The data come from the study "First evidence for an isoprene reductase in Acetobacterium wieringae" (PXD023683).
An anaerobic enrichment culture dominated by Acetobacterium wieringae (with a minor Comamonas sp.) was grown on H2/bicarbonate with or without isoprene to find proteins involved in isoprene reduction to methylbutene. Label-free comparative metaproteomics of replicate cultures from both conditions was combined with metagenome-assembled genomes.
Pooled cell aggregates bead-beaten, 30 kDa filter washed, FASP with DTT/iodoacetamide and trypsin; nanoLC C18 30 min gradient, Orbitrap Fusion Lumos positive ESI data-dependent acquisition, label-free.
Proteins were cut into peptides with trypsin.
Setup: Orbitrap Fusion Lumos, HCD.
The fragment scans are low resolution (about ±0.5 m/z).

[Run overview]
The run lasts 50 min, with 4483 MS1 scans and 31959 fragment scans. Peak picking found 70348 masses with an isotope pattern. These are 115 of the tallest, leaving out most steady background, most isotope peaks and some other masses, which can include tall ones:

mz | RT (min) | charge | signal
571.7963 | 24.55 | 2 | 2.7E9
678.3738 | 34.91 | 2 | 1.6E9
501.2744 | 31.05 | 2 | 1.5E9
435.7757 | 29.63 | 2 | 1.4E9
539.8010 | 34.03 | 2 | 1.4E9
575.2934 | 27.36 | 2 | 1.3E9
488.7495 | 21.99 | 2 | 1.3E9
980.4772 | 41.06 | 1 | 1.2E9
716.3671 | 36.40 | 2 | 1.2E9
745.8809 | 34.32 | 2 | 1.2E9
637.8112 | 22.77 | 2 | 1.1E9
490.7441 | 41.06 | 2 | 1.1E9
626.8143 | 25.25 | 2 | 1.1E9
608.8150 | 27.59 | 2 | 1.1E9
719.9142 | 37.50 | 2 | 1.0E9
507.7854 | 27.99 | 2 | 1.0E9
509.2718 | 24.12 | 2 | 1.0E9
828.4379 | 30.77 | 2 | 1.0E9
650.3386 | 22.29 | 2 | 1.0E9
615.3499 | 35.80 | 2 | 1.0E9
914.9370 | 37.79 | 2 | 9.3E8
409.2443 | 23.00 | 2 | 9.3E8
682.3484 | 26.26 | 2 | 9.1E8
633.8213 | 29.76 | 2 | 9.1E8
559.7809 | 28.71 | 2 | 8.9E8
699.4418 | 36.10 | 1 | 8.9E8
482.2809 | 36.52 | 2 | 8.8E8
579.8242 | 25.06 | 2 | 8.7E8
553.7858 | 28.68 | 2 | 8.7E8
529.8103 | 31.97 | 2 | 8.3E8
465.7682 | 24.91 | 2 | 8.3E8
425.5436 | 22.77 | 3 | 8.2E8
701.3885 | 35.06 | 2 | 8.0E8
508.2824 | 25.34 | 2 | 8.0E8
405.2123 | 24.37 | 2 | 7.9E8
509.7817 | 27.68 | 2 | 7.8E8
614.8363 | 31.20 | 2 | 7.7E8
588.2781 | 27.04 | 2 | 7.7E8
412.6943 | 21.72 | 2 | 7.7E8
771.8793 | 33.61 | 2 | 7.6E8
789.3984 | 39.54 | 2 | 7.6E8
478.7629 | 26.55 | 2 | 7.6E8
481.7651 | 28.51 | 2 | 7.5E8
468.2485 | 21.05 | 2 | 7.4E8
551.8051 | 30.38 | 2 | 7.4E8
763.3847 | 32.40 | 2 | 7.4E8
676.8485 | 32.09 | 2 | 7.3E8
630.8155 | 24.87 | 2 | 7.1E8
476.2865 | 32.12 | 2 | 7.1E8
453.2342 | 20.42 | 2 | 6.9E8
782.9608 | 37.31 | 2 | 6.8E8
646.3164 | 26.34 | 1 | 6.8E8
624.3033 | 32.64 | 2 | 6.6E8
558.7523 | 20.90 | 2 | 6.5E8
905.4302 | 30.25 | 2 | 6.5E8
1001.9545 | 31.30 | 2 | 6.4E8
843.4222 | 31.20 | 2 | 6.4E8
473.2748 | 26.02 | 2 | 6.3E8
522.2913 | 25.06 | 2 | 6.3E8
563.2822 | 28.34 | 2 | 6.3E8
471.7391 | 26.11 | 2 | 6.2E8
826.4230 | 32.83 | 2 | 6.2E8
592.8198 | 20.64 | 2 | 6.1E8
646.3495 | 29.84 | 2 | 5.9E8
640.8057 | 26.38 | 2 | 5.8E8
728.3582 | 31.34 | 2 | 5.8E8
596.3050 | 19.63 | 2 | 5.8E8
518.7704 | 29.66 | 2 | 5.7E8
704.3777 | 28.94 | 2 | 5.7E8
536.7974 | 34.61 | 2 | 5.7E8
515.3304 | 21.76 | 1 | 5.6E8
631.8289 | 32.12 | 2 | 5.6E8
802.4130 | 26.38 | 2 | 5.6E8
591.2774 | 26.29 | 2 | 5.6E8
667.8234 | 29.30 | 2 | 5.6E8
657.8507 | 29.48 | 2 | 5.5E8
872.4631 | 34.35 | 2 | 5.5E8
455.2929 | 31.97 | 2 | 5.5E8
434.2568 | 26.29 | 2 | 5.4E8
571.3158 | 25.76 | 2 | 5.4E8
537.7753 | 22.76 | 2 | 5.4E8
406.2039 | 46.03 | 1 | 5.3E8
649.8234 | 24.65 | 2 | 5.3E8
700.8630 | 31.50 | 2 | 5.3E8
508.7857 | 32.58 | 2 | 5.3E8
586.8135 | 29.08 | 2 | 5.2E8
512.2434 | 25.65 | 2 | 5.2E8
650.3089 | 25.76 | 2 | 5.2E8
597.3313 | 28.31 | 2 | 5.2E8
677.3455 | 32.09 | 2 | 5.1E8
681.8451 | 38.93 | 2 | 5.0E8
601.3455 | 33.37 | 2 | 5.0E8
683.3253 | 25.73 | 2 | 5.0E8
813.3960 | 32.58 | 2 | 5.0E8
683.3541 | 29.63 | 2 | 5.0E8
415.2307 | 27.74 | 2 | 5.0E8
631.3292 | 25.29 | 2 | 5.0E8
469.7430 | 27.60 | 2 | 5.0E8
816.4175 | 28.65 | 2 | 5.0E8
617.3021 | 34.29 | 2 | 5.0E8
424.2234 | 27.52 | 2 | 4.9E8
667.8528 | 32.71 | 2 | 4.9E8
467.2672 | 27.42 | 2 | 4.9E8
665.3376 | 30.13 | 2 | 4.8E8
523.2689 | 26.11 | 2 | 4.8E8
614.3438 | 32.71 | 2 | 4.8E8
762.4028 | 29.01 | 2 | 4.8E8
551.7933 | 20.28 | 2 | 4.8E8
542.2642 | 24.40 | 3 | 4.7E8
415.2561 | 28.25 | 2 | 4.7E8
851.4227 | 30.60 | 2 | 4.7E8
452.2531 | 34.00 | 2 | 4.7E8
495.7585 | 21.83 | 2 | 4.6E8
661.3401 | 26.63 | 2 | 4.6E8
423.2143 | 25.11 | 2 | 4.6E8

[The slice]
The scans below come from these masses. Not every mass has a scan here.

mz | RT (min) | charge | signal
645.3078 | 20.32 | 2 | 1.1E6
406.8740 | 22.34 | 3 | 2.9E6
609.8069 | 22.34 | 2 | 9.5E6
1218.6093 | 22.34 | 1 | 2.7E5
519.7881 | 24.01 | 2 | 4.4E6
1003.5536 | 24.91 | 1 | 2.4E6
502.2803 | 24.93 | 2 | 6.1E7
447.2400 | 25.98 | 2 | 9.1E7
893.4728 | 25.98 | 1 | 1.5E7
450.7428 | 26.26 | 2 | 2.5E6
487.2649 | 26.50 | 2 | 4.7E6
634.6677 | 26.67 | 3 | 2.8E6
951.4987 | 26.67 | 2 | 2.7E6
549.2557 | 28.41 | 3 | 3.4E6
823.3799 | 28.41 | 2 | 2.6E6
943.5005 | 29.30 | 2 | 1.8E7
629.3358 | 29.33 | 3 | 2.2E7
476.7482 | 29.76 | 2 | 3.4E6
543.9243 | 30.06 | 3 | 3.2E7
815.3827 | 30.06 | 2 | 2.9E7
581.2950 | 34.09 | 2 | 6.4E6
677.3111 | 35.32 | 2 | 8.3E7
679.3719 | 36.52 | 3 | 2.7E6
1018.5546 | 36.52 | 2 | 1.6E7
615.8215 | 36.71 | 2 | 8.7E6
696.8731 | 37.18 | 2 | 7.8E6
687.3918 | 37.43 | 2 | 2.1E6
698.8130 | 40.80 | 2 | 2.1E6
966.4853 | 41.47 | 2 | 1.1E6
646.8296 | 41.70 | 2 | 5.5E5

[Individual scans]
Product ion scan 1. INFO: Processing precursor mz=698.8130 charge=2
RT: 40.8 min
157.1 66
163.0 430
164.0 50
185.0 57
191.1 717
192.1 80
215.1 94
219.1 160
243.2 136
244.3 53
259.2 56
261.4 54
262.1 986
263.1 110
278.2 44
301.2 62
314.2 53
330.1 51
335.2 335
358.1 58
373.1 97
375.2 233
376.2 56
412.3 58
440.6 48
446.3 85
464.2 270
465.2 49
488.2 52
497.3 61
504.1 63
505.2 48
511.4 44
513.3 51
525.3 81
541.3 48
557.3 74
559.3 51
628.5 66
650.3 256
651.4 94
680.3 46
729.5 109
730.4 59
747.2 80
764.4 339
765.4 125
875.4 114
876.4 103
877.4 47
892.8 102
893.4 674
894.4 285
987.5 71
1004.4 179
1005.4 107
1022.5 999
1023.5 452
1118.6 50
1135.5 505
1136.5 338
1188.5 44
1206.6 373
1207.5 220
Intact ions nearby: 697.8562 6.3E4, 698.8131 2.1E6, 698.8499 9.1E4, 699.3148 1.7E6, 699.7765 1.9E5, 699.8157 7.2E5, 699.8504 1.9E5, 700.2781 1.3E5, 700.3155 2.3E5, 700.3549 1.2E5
Peak labels: a1 163.0; b1 191.1; b2 262.1; y2 278.2; y3 335.2; b3-NH3 358.1; b3 375.2; b3 13C 376.2; y4-H2O 446.3; y4 464.2; y4 13C 465.2; b4 504.1; y9-H2O^2 559.3; y5 650.3; y5 13C 651.4; b6-H2O 729.5; y6 764.4; y6 13C 765.4; y7-H2O 875.4; y7 893.4; y7 13C 894.4; y8-H2O 1004.4; y8 1022.5; y8 13C 1023.5; y9-NH3 1118.6; y9 1135.5; y9 13C 1136.5; y10-H2O 1188.5; y10 1206.6; y10 13C 1207.5
Potential peptides:
#1 (carb)-FALEENWEGMK	90%

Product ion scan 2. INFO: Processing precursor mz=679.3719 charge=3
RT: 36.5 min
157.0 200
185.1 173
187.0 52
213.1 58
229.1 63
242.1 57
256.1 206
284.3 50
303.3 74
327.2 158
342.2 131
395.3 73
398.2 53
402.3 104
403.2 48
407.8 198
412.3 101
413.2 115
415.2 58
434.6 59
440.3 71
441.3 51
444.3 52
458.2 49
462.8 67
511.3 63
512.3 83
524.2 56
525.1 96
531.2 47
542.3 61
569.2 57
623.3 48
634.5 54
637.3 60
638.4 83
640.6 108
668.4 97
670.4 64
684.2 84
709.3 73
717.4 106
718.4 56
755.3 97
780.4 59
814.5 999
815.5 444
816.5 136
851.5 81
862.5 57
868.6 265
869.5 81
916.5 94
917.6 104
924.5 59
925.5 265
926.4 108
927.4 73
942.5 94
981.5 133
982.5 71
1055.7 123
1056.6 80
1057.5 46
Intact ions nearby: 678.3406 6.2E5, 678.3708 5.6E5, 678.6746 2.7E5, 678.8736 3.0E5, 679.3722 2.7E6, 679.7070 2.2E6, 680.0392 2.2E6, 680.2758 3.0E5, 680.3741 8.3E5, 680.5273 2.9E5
Peak labels: a2 157.0; b2 185.1; y2-NH3 229.1; b3 256.1; y3 303.3; b4 327.2; y4 402.3; y8^2 407.8; a5 412.3; b5 440.3; b6 511.3; y5 531.2; b7 640.6; y7 717.4; y7 13C 718.4; y8 814.5; y8 13C 815.5; b9-NH3 851.5; b9 868.6; b9 13C 869.5; y18-H2O^2 917.6; y9-H2O 924.5; y9-NH3 925.5; y9-NH3 13C 926.4; y9 942.5; b10 981.5; b10 13C 982.5; y10 1055.7; y10 13C 1056.6
Potential peptides:
#1 AIAALAENNLLQPGEEVGVK	99%

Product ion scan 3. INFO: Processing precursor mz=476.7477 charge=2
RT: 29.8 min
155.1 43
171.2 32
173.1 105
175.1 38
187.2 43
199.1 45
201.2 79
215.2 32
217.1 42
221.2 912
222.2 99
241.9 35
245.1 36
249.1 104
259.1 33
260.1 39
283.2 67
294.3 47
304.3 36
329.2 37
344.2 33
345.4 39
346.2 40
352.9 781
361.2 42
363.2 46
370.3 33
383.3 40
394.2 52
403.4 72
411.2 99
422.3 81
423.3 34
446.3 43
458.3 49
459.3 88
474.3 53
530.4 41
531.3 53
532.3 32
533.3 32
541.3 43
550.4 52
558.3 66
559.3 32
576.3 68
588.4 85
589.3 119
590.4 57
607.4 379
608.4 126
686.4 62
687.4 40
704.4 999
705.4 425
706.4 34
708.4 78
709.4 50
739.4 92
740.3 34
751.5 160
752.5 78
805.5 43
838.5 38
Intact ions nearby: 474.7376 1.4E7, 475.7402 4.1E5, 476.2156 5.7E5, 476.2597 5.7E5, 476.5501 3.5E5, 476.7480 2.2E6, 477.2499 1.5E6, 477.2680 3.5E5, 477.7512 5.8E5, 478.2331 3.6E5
Peak labels: a2 221.2; b2 249.1; y2 294.3; b3 346.2; y7^2 352.9; y4 422.3; b5 531.3; y5-NH3 533.3; y5 550.4; b6 588.4; y6 607.4; y6 13C 608.4; y7-H2O 686.4; y7 704.4; y7 13C 705.4
Potential peptides:
#1 TFPGQGAFK	99%

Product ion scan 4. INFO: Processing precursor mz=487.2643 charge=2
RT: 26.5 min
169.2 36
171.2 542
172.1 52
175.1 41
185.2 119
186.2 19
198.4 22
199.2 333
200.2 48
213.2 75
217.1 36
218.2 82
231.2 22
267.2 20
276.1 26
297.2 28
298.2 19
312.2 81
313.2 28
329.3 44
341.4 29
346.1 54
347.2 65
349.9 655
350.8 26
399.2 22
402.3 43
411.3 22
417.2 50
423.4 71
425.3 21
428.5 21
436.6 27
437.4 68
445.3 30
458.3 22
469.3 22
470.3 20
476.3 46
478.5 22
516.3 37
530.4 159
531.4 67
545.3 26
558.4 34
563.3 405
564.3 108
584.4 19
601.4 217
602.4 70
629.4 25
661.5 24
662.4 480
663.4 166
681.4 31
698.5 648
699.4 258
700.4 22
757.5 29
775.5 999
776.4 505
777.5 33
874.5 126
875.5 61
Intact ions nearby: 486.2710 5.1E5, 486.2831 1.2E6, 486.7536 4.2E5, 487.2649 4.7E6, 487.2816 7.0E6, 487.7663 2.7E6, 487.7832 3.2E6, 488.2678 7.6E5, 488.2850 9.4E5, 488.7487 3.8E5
Peak labels: y1 175.1; y2 312.2; y3 399.2; b4-H2O 458.3; b4 476.3; b5-NH3 558.4; y5 661.5; b6 662.4; b6 13C 663.4; y6-NH3 757.5
Potential peptides:
#1 AQLYVSHR	55%

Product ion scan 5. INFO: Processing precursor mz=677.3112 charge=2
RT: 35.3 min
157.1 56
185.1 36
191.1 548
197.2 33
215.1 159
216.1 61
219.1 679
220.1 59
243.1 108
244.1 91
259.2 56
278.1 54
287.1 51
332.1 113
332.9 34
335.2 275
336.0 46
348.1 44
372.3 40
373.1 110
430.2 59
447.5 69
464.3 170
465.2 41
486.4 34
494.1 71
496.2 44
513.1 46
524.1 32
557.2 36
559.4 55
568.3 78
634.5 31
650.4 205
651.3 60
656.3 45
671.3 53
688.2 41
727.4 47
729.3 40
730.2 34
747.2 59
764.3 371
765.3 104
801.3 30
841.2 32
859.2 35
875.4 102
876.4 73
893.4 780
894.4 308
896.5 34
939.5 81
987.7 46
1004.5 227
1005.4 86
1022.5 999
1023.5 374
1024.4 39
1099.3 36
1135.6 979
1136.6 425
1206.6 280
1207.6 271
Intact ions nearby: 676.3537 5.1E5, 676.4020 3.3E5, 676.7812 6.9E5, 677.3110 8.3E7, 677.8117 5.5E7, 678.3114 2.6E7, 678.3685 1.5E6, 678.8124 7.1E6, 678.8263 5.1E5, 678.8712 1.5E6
Relative to scan 1, this peptide measures about 43.00 Da lighter. Recurring here: that scan's y3, y4, y5, y6, y7, y8, y9 and y10. Moved by the same mass: that scan's b2 to 219.1, b3 to 332.1.
Peak labels: a2 191.1; b2 219.1; y2 278.1; b3 332.1; y3 335.2; y4 464.3; y4 13C 465.2; y9^2 568.3; y5 650.4; y5 13C 651.3; y6 764.3; y6 13C 765.3; y7-H2O 875.4; y7 893.4; y7 13C 894.4; y8-H2O 1004.5; y8 1022.5; y8 13C 1023.5; y9 1135.6; y9 13C 1136.6; y10 1206.6; b10 1207.6
Potential peptides:
#1 FALEENWEGMK	99%

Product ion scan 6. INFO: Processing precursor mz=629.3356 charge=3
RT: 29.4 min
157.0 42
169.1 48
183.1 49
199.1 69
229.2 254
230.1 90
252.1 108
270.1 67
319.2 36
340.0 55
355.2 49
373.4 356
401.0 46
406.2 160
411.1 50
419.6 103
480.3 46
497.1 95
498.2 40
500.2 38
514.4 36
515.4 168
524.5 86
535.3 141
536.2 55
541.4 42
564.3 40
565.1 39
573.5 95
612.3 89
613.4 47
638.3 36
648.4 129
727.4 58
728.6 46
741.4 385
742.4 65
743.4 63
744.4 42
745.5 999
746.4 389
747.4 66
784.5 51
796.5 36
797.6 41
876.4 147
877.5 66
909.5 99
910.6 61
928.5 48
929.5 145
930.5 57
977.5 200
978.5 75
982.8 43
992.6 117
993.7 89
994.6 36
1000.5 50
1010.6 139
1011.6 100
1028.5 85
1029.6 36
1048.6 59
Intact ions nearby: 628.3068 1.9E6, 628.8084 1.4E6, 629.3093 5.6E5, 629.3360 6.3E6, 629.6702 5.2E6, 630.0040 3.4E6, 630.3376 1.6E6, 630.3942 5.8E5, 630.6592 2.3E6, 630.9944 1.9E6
Peak labels: a2 199.1; y3 319.2; b3 355.2; y7^2 373.4; y4 406.2; b8^2 419.6; y5 535.3; y5 13C 536.2; b5 541.4; y11^2 573.5; b6 612.3; b6 13C 613.4; y6 648.4; y7-H2O 727.4; b7 741.4; b7 13C 742.4; y7 745.5; y7 13C 746.4; b15^2 784.5; y8 876.4; y8 13C 877.5; b9 909.5; b9 13C 910.6; y9 977.5; y9 13C 978.5; b10-H2O 992.6; b10-H2O 13C 993.7; b10 1010.6; b10 13C 1011.6; y10 1048.6
Potential peptides:
#1 ILKGEAEPATMPIESATK	99%

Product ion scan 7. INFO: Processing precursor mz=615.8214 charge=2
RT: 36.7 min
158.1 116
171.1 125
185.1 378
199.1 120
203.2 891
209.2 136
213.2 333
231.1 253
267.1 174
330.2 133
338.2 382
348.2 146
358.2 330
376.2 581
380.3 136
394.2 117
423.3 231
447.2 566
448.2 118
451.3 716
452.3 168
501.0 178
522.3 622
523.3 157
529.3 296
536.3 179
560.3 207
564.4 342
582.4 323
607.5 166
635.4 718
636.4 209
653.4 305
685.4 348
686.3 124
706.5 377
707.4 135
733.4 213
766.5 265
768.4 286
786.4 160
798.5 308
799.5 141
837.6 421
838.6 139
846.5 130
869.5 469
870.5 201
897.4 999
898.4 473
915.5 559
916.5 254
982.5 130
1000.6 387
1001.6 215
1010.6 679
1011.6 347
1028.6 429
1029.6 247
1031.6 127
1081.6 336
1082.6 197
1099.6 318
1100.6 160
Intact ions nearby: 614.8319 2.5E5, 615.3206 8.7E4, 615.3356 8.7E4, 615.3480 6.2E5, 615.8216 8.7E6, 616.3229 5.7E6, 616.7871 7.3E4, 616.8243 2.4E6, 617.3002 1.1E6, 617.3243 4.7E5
Peak labels: y2-H2O 185.1; y2 203.2; b2-H2O 213.2; b2 231.1; b3-H2O 376.2; b3 394.2; b4-H2O 447.2; b4-H2O 13C 448.2; y9^2 501.0; b5-H2O 560.3; y5 582.4; y6 653.4; y7 766.5; b7-H2O 768.4; b7 786.4; y8 837.6; y8 13C 838.6; b8-H2O 897.4; b8-H2O 13C 898.4; b8 915.5; b8 13C 916.5; y9-H2O 982.5; y9 1000.6; y9 13C 1001.6; b9 1028.6; b9 13C 1029.6; b10-H2O 1081.6; b10-H2O 13C 1082.6; b10 1099.6; b10 13C 1100.6
Potential peptides:
#1 ETYALAHELAL	99%

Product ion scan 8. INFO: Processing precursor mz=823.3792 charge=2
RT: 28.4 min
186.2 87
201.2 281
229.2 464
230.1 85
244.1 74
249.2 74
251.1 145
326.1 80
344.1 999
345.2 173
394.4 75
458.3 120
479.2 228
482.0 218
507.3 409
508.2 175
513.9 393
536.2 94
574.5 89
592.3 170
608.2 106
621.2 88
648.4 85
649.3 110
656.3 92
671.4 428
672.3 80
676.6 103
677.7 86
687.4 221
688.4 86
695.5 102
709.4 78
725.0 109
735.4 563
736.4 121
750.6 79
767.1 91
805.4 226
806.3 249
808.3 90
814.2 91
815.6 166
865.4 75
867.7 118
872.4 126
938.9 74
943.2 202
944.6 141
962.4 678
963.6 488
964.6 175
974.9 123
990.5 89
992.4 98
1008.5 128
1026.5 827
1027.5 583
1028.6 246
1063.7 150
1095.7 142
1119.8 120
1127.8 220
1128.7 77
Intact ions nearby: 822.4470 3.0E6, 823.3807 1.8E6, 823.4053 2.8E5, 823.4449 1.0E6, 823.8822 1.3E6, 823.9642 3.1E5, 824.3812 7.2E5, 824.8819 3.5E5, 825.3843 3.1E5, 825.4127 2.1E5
Peak labels: a2 201.2; b2 229.2; b3-H2O 326.1; b3 344.1; a4 479.2; b4 507.3; b4 13C 508.2; y10^2 513.9; a5 592.3; y13^2 709.4; y7 735.4; y7 13C 736.4; b14^2 750.6; y8 872.4; b9-H2O 990.5; b9 1008.5; y10 1026.5; y10 13C 1027.5
Potential peptides:
#1 DIDYIPGHPM(ox)AGSEK	99%

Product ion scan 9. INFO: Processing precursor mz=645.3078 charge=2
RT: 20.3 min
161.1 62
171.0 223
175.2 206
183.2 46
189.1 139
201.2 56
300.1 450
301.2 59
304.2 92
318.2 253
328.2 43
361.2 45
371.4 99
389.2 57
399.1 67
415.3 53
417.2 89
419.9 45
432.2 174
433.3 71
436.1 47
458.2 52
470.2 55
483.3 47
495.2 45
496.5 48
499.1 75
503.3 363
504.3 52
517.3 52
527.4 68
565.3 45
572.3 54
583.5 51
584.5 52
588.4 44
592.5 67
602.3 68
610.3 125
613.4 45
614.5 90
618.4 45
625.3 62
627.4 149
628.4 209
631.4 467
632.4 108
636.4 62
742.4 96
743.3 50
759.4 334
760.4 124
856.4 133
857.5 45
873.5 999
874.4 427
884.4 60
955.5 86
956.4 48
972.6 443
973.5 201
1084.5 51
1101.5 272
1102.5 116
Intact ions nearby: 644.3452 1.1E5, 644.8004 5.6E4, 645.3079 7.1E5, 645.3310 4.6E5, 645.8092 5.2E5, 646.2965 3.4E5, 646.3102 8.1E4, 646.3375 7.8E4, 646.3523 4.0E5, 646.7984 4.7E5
Peak labels: a2 161.1; b2-H2O 171.0; y1 175.2; b2 189.1; b3-H2O 300.1; y2 304.2; b3 318.2; y6-H2O^2 371.4; a4 389.2; b4-H2O 399.1; y3-NH3 415.3; b4 417.2; y3 432.2; y3 13C 433.3; y4 503.3; y4 13C 504.3; y5-H2O 613.4; y5 631.4; y5 13C 632.4; p-H2O^2 636.4; y6-NH3 742.4; y6-NH3 13C 743.3; y6 759.4; y6 13C 760.4; y7-NH3 856.4; y7-NH3 13C 857.5; y7 873.5; y7 13C 874.4; y8-NH3 955.5; y8-NH3 13C 956.4; y8 972.6; y8 13C 973.5; y9-NH3 1084.5; y9 1101.5; y9 13C 1102.5
Potential peptides:
#1 STEVNQQAQER	99%

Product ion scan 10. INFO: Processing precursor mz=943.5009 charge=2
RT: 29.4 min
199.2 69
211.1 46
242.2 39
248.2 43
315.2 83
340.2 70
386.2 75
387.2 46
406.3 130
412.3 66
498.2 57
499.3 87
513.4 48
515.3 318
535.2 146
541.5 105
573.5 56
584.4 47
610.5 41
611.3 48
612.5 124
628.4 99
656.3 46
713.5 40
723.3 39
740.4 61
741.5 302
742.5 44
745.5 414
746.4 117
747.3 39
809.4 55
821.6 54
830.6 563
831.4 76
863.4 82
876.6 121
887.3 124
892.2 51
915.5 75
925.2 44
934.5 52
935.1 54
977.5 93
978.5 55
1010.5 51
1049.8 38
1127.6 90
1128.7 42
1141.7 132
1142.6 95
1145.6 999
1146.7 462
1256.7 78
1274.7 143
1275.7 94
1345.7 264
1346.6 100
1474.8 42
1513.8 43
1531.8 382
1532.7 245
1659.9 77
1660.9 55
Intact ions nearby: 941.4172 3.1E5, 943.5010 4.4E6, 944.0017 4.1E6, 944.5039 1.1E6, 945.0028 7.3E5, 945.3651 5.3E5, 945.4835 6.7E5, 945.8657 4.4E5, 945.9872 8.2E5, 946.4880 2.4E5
Same neutral mass as scan 6, at another charge and at about the same time. The peaks in common include scan 6's b7, b10, y4, y5, y7, y8, y9 and y11^2.
Peak labels: a2 199.2; y2 248.2; y4 406.3; b4 412.3; a5 513.4; y5 535.2; b5 541.5; y11^2 573.5; a6 584.4; b6 612.5; a7 713.5; b7-H2O 723.3; b7 741.5; b7 13C 742.5; y7 745.5; y7 13C 746.4; y16^2 830.6; y8 876.6; y17^2 887.3; p-H2O^2 934.5; y9 977.5; y9 13C 978.5; b10 1010.5; y11-H2O 1127.6; b11 1141.7; b11 13C 1142.6; y11 1145.6; y11 13C 1146.7; y12-H2O 1256.7; y12 1274.7; y12 13C 1275.7; y13 1345.7; y13 13C 1346.6; y14 1474.8; y15-H2O 1513.8; y15 1531.8; y15 13C 1532.7; y16 1659.9; y16 13C 1660.9
Potential peptides:
#1 ILKGEAEPATMPIESATK	99%

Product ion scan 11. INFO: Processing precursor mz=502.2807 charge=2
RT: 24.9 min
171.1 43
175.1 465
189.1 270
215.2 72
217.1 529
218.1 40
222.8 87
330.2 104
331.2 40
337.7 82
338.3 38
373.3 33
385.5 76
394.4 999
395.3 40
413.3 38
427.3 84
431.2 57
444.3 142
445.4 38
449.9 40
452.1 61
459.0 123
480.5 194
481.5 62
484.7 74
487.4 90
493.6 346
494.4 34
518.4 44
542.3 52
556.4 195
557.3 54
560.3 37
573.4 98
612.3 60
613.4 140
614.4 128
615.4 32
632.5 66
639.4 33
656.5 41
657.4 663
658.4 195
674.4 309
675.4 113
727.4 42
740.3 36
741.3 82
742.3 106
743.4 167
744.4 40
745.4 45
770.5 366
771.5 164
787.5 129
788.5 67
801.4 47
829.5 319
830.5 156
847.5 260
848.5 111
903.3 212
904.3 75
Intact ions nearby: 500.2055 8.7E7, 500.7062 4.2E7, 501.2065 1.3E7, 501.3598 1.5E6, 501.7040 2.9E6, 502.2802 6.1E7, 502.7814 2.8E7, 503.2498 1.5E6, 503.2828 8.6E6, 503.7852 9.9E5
Peak labels: y1 175.1; a2 189.1; b2 217.1; b3 330.2; y2 331.2; y5^2 337.7; y6^2 394.4; b4-H2O 413.3; y3-NH3 427.3; b4 431.2; y3 444.3; y3 13C 445.4; y7^2 459.0; p-H2O^2 493.6; b5-H2O 542.3; y4-NH3 556.4; y4-NH3 13C 557.3; b5 560.3; y4 573.4; y5-NH3 657.4; y5-NH3 13C 658.4; y5 674.4; y5 13C 675.4; y6-NH3 770.5; y6-NH3 13C 771.5; y6 787.5; y6 13C 788.5; a7 801.4; b7 829.5; b7 13C 830.5
Potential peptides:
#1 SEITELRR	98%

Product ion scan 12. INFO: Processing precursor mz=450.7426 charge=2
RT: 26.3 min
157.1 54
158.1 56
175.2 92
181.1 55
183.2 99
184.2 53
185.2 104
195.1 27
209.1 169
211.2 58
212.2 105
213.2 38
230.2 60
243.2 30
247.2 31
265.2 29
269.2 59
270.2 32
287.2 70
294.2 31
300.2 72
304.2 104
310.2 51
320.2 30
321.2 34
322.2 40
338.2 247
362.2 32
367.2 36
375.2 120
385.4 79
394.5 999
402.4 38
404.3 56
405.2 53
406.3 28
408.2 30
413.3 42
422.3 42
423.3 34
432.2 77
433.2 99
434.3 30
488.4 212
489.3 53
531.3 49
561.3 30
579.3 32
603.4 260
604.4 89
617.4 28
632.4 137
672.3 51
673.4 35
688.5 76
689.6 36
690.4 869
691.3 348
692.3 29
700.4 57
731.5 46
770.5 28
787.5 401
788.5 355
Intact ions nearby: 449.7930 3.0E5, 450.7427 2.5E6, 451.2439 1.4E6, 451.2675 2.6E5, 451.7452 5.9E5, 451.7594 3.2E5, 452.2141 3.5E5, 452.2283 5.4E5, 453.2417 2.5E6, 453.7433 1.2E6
Peak labels: y1-NH3 158.1; y1 175.2; a2 183.2; b2 211.2; y2-NH3 287.2; y2 304.2; y3 375.2; y7^2 394.5; b4 413.3; y4 488.4; y4 13C 489.3; b6-H2O 579.3; y5 603.4; y5 13C 604.4; y6-H2O 672.3; y6 690.4; y6 13C 691.3; y7 787.5
Potential peptides:
#1 LPSDIAER	98%

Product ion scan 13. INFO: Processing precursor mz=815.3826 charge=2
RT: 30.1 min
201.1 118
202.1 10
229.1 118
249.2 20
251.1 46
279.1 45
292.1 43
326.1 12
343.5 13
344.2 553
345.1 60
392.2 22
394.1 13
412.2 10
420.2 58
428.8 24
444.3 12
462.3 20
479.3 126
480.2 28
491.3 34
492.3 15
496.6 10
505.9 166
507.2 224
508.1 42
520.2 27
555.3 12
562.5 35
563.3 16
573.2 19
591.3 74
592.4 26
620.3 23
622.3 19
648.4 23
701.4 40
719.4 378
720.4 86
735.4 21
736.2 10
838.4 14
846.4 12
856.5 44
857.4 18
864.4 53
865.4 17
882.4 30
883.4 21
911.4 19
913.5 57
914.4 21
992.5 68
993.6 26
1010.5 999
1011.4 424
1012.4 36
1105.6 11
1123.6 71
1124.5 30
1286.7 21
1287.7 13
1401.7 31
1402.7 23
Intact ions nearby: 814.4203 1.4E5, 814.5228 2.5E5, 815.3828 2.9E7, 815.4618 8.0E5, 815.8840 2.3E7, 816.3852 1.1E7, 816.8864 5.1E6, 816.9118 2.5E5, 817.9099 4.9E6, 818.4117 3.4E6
Relative to scan 8, the neutral mass is about 15.99 Da lighter. The peaks in common include scan 8's b2, b3 and b4. Shifted by that mass, divided by the ion's charge: scan 8's y7 to 719.4, y8 to 856.5, y10 to 1010.5, y10^2 to 505.9.
Peak labels: a2 201.1; b2 229.1; b3-H2O 326.1; b3 344.2; y4 420.2; y8^2 428.8; a4 479.3; y5 491.3; y5 13C 492.3; y10^2 505.9; b4 507.2; b4 13C 508.1; y11^2 562.5; b5 620.3; y6 622.3; y7 719.4; y7 13C 720.4; y8-H2O 838.4; y8 856.5; y8 13C 857.4; b8 911.4; y9 913.5; y9 13C 914.4; y10-H2O 992.5; y10-H2O 13C 993.6; y10 1010.5; y10 13C 1011.4; y11-H2O 1105.6; y11 1123.6; y11 13C 1124.5; y12 1286.7; y12 13C 1287.7; y13 1401.7; y13 13C 1402.7
Potential peptides:
#1 DIDYIPGHPMAGSEK	99%

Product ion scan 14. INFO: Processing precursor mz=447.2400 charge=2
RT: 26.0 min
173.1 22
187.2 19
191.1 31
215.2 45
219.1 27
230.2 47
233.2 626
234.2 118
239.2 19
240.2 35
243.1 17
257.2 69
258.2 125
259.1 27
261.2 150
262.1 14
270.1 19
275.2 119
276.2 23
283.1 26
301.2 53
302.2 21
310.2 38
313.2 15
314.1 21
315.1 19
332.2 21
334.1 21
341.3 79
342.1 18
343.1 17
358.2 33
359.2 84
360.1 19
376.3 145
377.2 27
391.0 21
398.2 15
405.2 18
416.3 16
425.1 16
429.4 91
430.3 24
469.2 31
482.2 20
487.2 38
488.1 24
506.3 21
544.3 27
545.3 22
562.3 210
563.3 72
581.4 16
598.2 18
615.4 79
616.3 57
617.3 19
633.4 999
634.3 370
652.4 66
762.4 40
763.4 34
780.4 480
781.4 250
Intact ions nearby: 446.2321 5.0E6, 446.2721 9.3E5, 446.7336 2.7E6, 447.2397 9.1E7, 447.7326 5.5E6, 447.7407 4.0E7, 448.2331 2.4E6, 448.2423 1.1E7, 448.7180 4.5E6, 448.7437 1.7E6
Peak labels: a2 233.2; y2-H2O 257.2; y2-NH3 258.2; b2 261.2; y2 275.2; b3-H2O 314.1; b3 332.2; y3-H2O 358.2; y3-NH3 359.2; y3-NH3 13C 360.1; y3 376.3; y3 13C 377.2; y4-H2O or b4-H2O 429.4; y5-H2O 544.3; y5 562.3; y5 13C 563.3; y6-H2O 615.4; y6 633.4; y6 13C 634.3; y7-H2O 762.4; y7 780.4; y7 13C 781.4
Potential peptides:
#1 LFADATQK	85%

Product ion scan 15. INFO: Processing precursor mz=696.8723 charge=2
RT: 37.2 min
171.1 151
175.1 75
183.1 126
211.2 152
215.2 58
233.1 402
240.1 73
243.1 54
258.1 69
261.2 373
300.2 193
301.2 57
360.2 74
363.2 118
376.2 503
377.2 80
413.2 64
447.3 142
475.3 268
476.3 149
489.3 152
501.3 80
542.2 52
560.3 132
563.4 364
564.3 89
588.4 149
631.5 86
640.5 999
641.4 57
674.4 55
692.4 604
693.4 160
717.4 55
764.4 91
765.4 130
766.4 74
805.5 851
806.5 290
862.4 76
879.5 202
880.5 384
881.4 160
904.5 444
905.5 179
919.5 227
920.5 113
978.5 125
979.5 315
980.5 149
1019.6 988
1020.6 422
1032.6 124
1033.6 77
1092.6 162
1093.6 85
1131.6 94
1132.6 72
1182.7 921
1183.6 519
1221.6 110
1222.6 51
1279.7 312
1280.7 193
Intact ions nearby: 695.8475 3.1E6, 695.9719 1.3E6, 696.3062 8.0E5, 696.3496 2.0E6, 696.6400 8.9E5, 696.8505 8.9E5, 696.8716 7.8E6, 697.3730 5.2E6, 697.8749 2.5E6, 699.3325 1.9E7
Peak labels: y1 175.1; a2 183.1; b2 211.2; y2-H2O 258.1; y3 363.2; y4 476.3; b4 489.3; y9-H2O^2 501.3; a5 560.3; y5 563.4; y5 13C 564.3; b5 588.4; y11-H2O^2 631.5; y11^2 640.5; y6-H2O 674.4; y6 692.4; y6 13C 693.4; y7 805.5; y7 13C 806.5; y8 904.5; y8 13C 905.5; y9 1019.6; y9 13C 1020.6; y10 1182.7; y10 13C 1183.6; y11 1279.7; y11 13C 1280.7
Potential peptides:
#1 IPYDVLESISTR	99%

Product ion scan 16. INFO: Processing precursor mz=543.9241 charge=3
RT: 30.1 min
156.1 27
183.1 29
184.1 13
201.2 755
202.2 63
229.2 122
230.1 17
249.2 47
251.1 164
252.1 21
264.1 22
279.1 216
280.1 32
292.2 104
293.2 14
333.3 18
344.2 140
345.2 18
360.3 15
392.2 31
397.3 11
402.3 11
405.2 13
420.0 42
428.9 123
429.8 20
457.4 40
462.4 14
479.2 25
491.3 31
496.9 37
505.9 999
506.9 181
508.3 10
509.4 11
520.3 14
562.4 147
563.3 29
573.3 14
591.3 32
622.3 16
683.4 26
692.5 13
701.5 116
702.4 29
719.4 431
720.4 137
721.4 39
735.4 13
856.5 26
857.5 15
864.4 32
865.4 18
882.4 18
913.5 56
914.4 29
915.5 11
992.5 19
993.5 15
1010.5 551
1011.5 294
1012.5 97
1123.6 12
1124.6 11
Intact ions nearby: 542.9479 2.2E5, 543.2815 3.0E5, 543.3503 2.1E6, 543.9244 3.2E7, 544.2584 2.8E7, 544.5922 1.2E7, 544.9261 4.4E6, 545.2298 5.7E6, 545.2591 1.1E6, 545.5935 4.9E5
Same neutral mass as scan 13, at another charge and at about the same time. Shared peaks include that scan's y7, y8, y8^2, y9, y10, y10^2, y11 and y11^2.
Peak labels: a2 201.2; b2 229.2; b3 344.2; y8^2 428.9; y9^2 457.4; a4 479.2; y5 491.3; y10-H2O^2 496.9; y10^2 505.9; y11^2 562.4; y13^2 701.5; y7 719.4; y7 13C 720.4; y8 856.5; y8 13C 857.5; y9 913.5; y9 13C 914.4; y10 1010.5; y10 13C 1011.5; y11 1123.6; y11 13C 1124.6
Potential peptides:
#1 DIDYIPGHPMAGSEK	99%

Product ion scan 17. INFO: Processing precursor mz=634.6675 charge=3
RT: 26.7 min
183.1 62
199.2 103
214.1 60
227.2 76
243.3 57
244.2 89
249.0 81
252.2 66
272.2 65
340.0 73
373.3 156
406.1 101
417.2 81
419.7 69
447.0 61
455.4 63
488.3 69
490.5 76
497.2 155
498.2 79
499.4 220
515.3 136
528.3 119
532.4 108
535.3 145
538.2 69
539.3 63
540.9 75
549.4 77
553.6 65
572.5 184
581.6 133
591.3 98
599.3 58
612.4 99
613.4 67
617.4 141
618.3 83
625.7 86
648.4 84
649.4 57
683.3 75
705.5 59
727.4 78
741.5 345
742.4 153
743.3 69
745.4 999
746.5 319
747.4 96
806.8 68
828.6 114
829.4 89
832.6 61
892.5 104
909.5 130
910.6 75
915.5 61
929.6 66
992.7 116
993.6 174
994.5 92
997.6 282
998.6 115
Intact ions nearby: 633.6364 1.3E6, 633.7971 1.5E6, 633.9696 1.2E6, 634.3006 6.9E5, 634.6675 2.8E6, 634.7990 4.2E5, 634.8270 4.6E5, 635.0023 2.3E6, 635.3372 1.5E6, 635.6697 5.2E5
Compared with scan 10, the neutral mass is about 15.99 Da heavier. The peaks in common include that scan's b6, b7, y4, y5 and y7. Moved by the same mass, divided by the ion's charge: that scan's y8 to 892.5, y9 to 993.6, y11^2 to 581.6.
Peak labels: a2 199.2; b2 227.2; y7^2 373.3; y4 406.1; b9^2 455.4; y9-H2O^2 488.3; y9^2 497.2; y5 535.3; y11-H2O^2 572.5; y11^2 581.6; b6 612.4; y6 648.4; y7-H2O 727.4; b7 741.5; b7 13C 742.4; y7 745.4; y7 13C 746.5; y8 892.5; b9 909.5; b9 13C 910.6; y9 993.6; y9 13C 994.5
Potential peptides:
#1 ILKGEAEPATM(ox)PIESATK	99%

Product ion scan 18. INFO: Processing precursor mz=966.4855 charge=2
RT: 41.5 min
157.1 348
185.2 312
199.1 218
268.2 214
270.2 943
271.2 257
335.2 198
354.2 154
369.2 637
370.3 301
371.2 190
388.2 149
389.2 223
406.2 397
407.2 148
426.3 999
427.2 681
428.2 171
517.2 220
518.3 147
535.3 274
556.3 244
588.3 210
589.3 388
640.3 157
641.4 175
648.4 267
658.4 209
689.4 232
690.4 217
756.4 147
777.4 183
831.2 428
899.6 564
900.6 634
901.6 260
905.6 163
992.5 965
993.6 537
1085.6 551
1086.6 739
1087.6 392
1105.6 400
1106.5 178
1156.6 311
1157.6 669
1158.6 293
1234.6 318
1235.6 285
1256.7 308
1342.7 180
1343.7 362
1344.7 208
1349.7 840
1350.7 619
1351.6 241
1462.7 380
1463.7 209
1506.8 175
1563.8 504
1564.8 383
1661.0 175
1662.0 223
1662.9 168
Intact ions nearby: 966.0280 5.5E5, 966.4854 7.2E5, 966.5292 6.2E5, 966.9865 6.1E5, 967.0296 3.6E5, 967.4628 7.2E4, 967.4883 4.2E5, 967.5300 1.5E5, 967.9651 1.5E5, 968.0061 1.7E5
Peak labels: a2 157.1; b2 185.2; y3 335.2; b4 369.2; y4-H2O 388.2; y4-NH3 389.2; y4 406.2; y4 13C 407.2; y5-H2O 517.2; y5 535.3; y6 648.4; y7 777.4; y15^2 831.2; y8 905.6; y9 992.5; y9 13C 993.6; y10 1105.6; y10 13C 1106.5; y11 1234.6; y11 13C 1235.6; y12 1349.7; y12 13C 1350.7; y13 1462.7; y13 13C 1463.7; y14 1563.8; y14 13C 1564.8; y15 1661.0; y15 13C 1662.0
Potential peptides:
#1 ALSPTIDEISQELEAGMK	99%

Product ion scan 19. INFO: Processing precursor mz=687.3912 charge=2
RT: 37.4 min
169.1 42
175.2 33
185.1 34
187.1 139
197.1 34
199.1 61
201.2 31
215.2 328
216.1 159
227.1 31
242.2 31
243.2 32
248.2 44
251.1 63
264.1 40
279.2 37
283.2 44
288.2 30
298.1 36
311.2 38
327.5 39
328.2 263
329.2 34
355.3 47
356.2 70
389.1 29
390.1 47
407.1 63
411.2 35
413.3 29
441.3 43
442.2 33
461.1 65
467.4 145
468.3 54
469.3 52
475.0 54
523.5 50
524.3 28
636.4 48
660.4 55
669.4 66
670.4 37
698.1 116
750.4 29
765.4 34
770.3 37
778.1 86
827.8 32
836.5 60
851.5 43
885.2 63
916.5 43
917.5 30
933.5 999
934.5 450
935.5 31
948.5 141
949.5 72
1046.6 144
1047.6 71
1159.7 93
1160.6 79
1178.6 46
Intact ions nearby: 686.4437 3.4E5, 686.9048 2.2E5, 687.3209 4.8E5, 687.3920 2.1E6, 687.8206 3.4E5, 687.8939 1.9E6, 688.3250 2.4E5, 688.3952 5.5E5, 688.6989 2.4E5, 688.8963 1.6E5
Peak labels: y1 175.2; a2 187.1; b2-H2O 197.1; b2 215.2; b3 328.2; a4 413.3; b4 441.3; y9^2 467.4; y6 636.4; y7 765.4; y8 836.5; b8 851.5; y9-NH3 916.5; y9-NH3 13C 917.5; y9 933.5; y9 13C 934.5; y10 1046.6; y10 13C 1047.6; y11 1159.7; y11 13C 1160.6
Potential peptides:
#1 TLIIPAELGYGAR	98%

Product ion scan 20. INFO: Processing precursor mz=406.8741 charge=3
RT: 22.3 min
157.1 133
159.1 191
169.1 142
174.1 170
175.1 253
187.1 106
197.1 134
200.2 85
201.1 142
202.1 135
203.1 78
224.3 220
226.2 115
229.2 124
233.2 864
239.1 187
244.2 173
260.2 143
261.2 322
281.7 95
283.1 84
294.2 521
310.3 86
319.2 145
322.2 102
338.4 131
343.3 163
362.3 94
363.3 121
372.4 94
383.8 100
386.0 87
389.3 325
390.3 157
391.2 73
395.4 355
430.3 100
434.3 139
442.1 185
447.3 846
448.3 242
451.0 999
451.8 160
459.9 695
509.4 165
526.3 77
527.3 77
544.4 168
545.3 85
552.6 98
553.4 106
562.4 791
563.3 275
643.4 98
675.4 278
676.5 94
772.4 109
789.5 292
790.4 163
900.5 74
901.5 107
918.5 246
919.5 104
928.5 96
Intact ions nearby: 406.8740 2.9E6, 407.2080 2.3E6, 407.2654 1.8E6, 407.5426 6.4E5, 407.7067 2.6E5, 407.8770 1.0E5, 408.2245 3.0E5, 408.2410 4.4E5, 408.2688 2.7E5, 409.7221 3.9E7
Peak labels: a2 174.1; y4^2 224.3; y5^2 281.7; b3-H2O 283.1; y6^2 338.4; y3 390.3; y7^2 395.4; b4 430.3; y4 447.3; y4 13C 448.3; y8^2 459.9; y9^2 509.4; b5-H2O 526.3; b5-NH3 527.3; y5 562.4; y5 13C 563.3; y6 675.4; y6 13C 676.5; b7 or y7-NH3 772.4; y7 789.5; y7 13C 790.4; y8-H2O 900.5; y8-NH3 901.5; y8 918.5; y8 13C 919.5
Potential peptides:
#1 NSVENLDGSRK	99%

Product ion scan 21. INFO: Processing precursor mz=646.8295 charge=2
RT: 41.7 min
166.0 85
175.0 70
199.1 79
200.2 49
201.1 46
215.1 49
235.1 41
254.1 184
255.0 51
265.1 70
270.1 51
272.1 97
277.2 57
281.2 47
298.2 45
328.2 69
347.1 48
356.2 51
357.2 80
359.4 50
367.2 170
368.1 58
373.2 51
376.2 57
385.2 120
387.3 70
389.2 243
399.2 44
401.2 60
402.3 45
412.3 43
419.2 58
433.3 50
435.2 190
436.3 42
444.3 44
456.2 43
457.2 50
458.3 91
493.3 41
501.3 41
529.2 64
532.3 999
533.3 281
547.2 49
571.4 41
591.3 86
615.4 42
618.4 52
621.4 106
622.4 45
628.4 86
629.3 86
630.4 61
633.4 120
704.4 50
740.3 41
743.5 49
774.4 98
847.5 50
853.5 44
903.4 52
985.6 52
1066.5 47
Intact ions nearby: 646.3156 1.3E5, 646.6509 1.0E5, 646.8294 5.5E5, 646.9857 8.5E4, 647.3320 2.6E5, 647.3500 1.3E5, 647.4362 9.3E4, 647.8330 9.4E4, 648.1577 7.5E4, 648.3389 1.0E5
Peak labels: y1 166.0; b3-H2O 254.1; b3 272.1; y2 281.2; a4 357.2; b4-H2O 367.2; b4-H2O 13C 368.1; b4 385.2; y4 435.2; y4 13C 436.3; b5 or y5 532.3; b6-H2O 571.4; y6 633.4; y7 704.4
Potential peptides:
#1 ASLIFGATPPGDF	99%

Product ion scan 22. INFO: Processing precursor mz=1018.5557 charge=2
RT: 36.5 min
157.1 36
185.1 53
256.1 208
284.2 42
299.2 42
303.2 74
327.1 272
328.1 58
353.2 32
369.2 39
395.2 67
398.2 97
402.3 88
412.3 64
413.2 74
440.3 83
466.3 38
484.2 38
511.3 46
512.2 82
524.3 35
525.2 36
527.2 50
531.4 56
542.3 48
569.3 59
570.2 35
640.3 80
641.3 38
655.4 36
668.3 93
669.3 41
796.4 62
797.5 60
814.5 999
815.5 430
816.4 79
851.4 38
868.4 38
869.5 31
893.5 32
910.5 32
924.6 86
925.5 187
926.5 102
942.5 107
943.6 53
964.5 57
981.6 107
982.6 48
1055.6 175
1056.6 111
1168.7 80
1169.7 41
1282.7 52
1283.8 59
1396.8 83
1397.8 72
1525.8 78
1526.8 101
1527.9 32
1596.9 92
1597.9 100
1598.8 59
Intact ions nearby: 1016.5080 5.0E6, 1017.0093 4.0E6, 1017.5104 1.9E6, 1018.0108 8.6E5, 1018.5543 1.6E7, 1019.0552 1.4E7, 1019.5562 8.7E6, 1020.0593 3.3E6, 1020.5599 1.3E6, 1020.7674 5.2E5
Same neutral mass as scan 2, at another charge and at about the same time. The peaks in common include that scan's b9, b10, y3, y4, y5, y8, y9 and y10.
Peak labels: a2 157.1; b2 185.1; b3 256.1; a4 299.2; y3 303.2; b4 327.1; y4 402.3; a5 412.3; b5 440.3; b6 511.3; y5 531.4; b7 640.3; b7 13C 641.3; y8-H2O 796.4; y8 814.5; y8 13C 815.5; b9-NH3 851.4; b9 868.4; y9-H2O 924.6; y9-NH3 925.5; y9-NH3 13C 926.5; y9 942.5; y9 13C 943.6; b10-NH3 964.5; b10 981.6; b10 13C 982.6; y10 1055.6; y10 13C 1056.6; y11 1168.7; y11 13C 1169.7; y12 1282.7; y13 1396.8; y13 13C 1397.8; y14 1525.8; y15 1596.9; y15 13C 1597.9
Potential peptides:
#1 AIAALAENNLLQPGEEVGVK	99%

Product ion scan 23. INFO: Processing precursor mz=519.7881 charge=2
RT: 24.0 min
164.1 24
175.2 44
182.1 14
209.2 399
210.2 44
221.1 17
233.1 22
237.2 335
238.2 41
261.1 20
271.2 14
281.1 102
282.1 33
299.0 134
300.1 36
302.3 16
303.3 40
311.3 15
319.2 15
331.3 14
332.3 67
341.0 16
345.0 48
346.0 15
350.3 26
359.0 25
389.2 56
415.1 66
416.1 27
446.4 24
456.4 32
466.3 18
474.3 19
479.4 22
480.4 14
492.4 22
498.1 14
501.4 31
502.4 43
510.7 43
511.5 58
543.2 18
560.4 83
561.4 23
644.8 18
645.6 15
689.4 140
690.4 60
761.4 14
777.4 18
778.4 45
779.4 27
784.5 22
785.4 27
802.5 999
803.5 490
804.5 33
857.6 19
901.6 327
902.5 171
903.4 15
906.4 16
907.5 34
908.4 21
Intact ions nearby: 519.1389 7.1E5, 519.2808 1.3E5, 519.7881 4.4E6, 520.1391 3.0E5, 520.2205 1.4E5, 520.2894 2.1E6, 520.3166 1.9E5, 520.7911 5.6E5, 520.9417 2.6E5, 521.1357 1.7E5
Peak labels: y1 175.2; a2 209.2; b2 237.2; y5^2 281.1; b3-H2O 332.3; b3 350.3; y3 389.2; y4 446.4; b4 479.4; y5 560.4; y5 13C 561.4; y6 689.4; y6 13C 690.4; y7-H2O 784.5; y7-NH3 785.4; y7 802.5; y7 13C 803.5; y8 901.6; y8 13C 902.5
Potential peptides:
#1 HVLENGTIR	99%

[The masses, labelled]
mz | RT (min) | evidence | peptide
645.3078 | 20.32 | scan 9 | STEVNQQAQER
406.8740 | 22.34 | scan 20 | NSVENLDGSRK
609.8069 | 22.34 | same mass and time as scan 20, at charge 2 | NSVENLDGSRK
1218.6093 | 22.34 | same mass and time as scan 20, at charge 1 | NSVENLDGSRK
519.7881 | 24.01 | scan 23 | HVLENGTIR
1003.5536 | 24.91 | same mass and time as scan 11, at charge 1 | SEITELRR
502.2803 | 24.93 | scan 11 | SEITELRR
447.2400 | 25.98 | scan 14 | LFADATQK
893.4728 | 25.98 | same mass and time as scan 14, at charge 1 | LFADATQK
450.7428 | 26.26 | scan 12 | LPSDIAER
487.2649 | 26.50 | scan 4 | AQLYVSHR (uncertain)
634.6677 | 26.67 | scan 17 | ILKGEAEPATM(ox)PIESATK
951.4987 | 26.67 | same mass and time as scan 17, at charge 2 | ILKGEAEPATM(ox)PIESATK
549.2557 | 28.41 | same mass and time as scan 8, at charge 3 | DIDYIPGHPM(ox)AGSEK
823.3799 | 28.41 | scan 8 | DIDYIPGHPM(ox)AGSEK
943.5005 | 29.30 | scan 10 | ILKGEAEPATMPIESATK
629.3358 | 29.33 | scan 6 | ILKGEAEPATMPIESATK
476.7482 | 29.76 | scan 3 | TFPGQGAFK
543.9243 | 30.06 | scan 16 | DIDYIPGHPMAGSEK
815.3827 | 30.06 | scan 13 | DIDYIPGHPMAGSEK
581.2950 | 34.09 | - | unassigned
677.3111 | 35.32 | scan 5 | FALEENWEGMK
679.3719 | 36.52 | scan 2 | AIAALAENNLLQPGEEVGVK
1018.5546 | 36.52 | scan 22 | AIAALAENNLLQPGEEVGVK
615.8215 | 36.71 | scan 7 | ETYALAHELAL
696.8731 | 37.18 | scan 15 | IPYDVLESISTR
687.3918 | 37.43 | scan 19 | TLIIPAELGYGAR
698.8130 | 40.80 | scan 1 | (carb)-FALEENWEGMK
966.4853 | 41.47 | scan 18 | ALSPTIDEISQELEAGMK
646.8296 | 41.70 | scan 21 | ASLIFGATPPGDF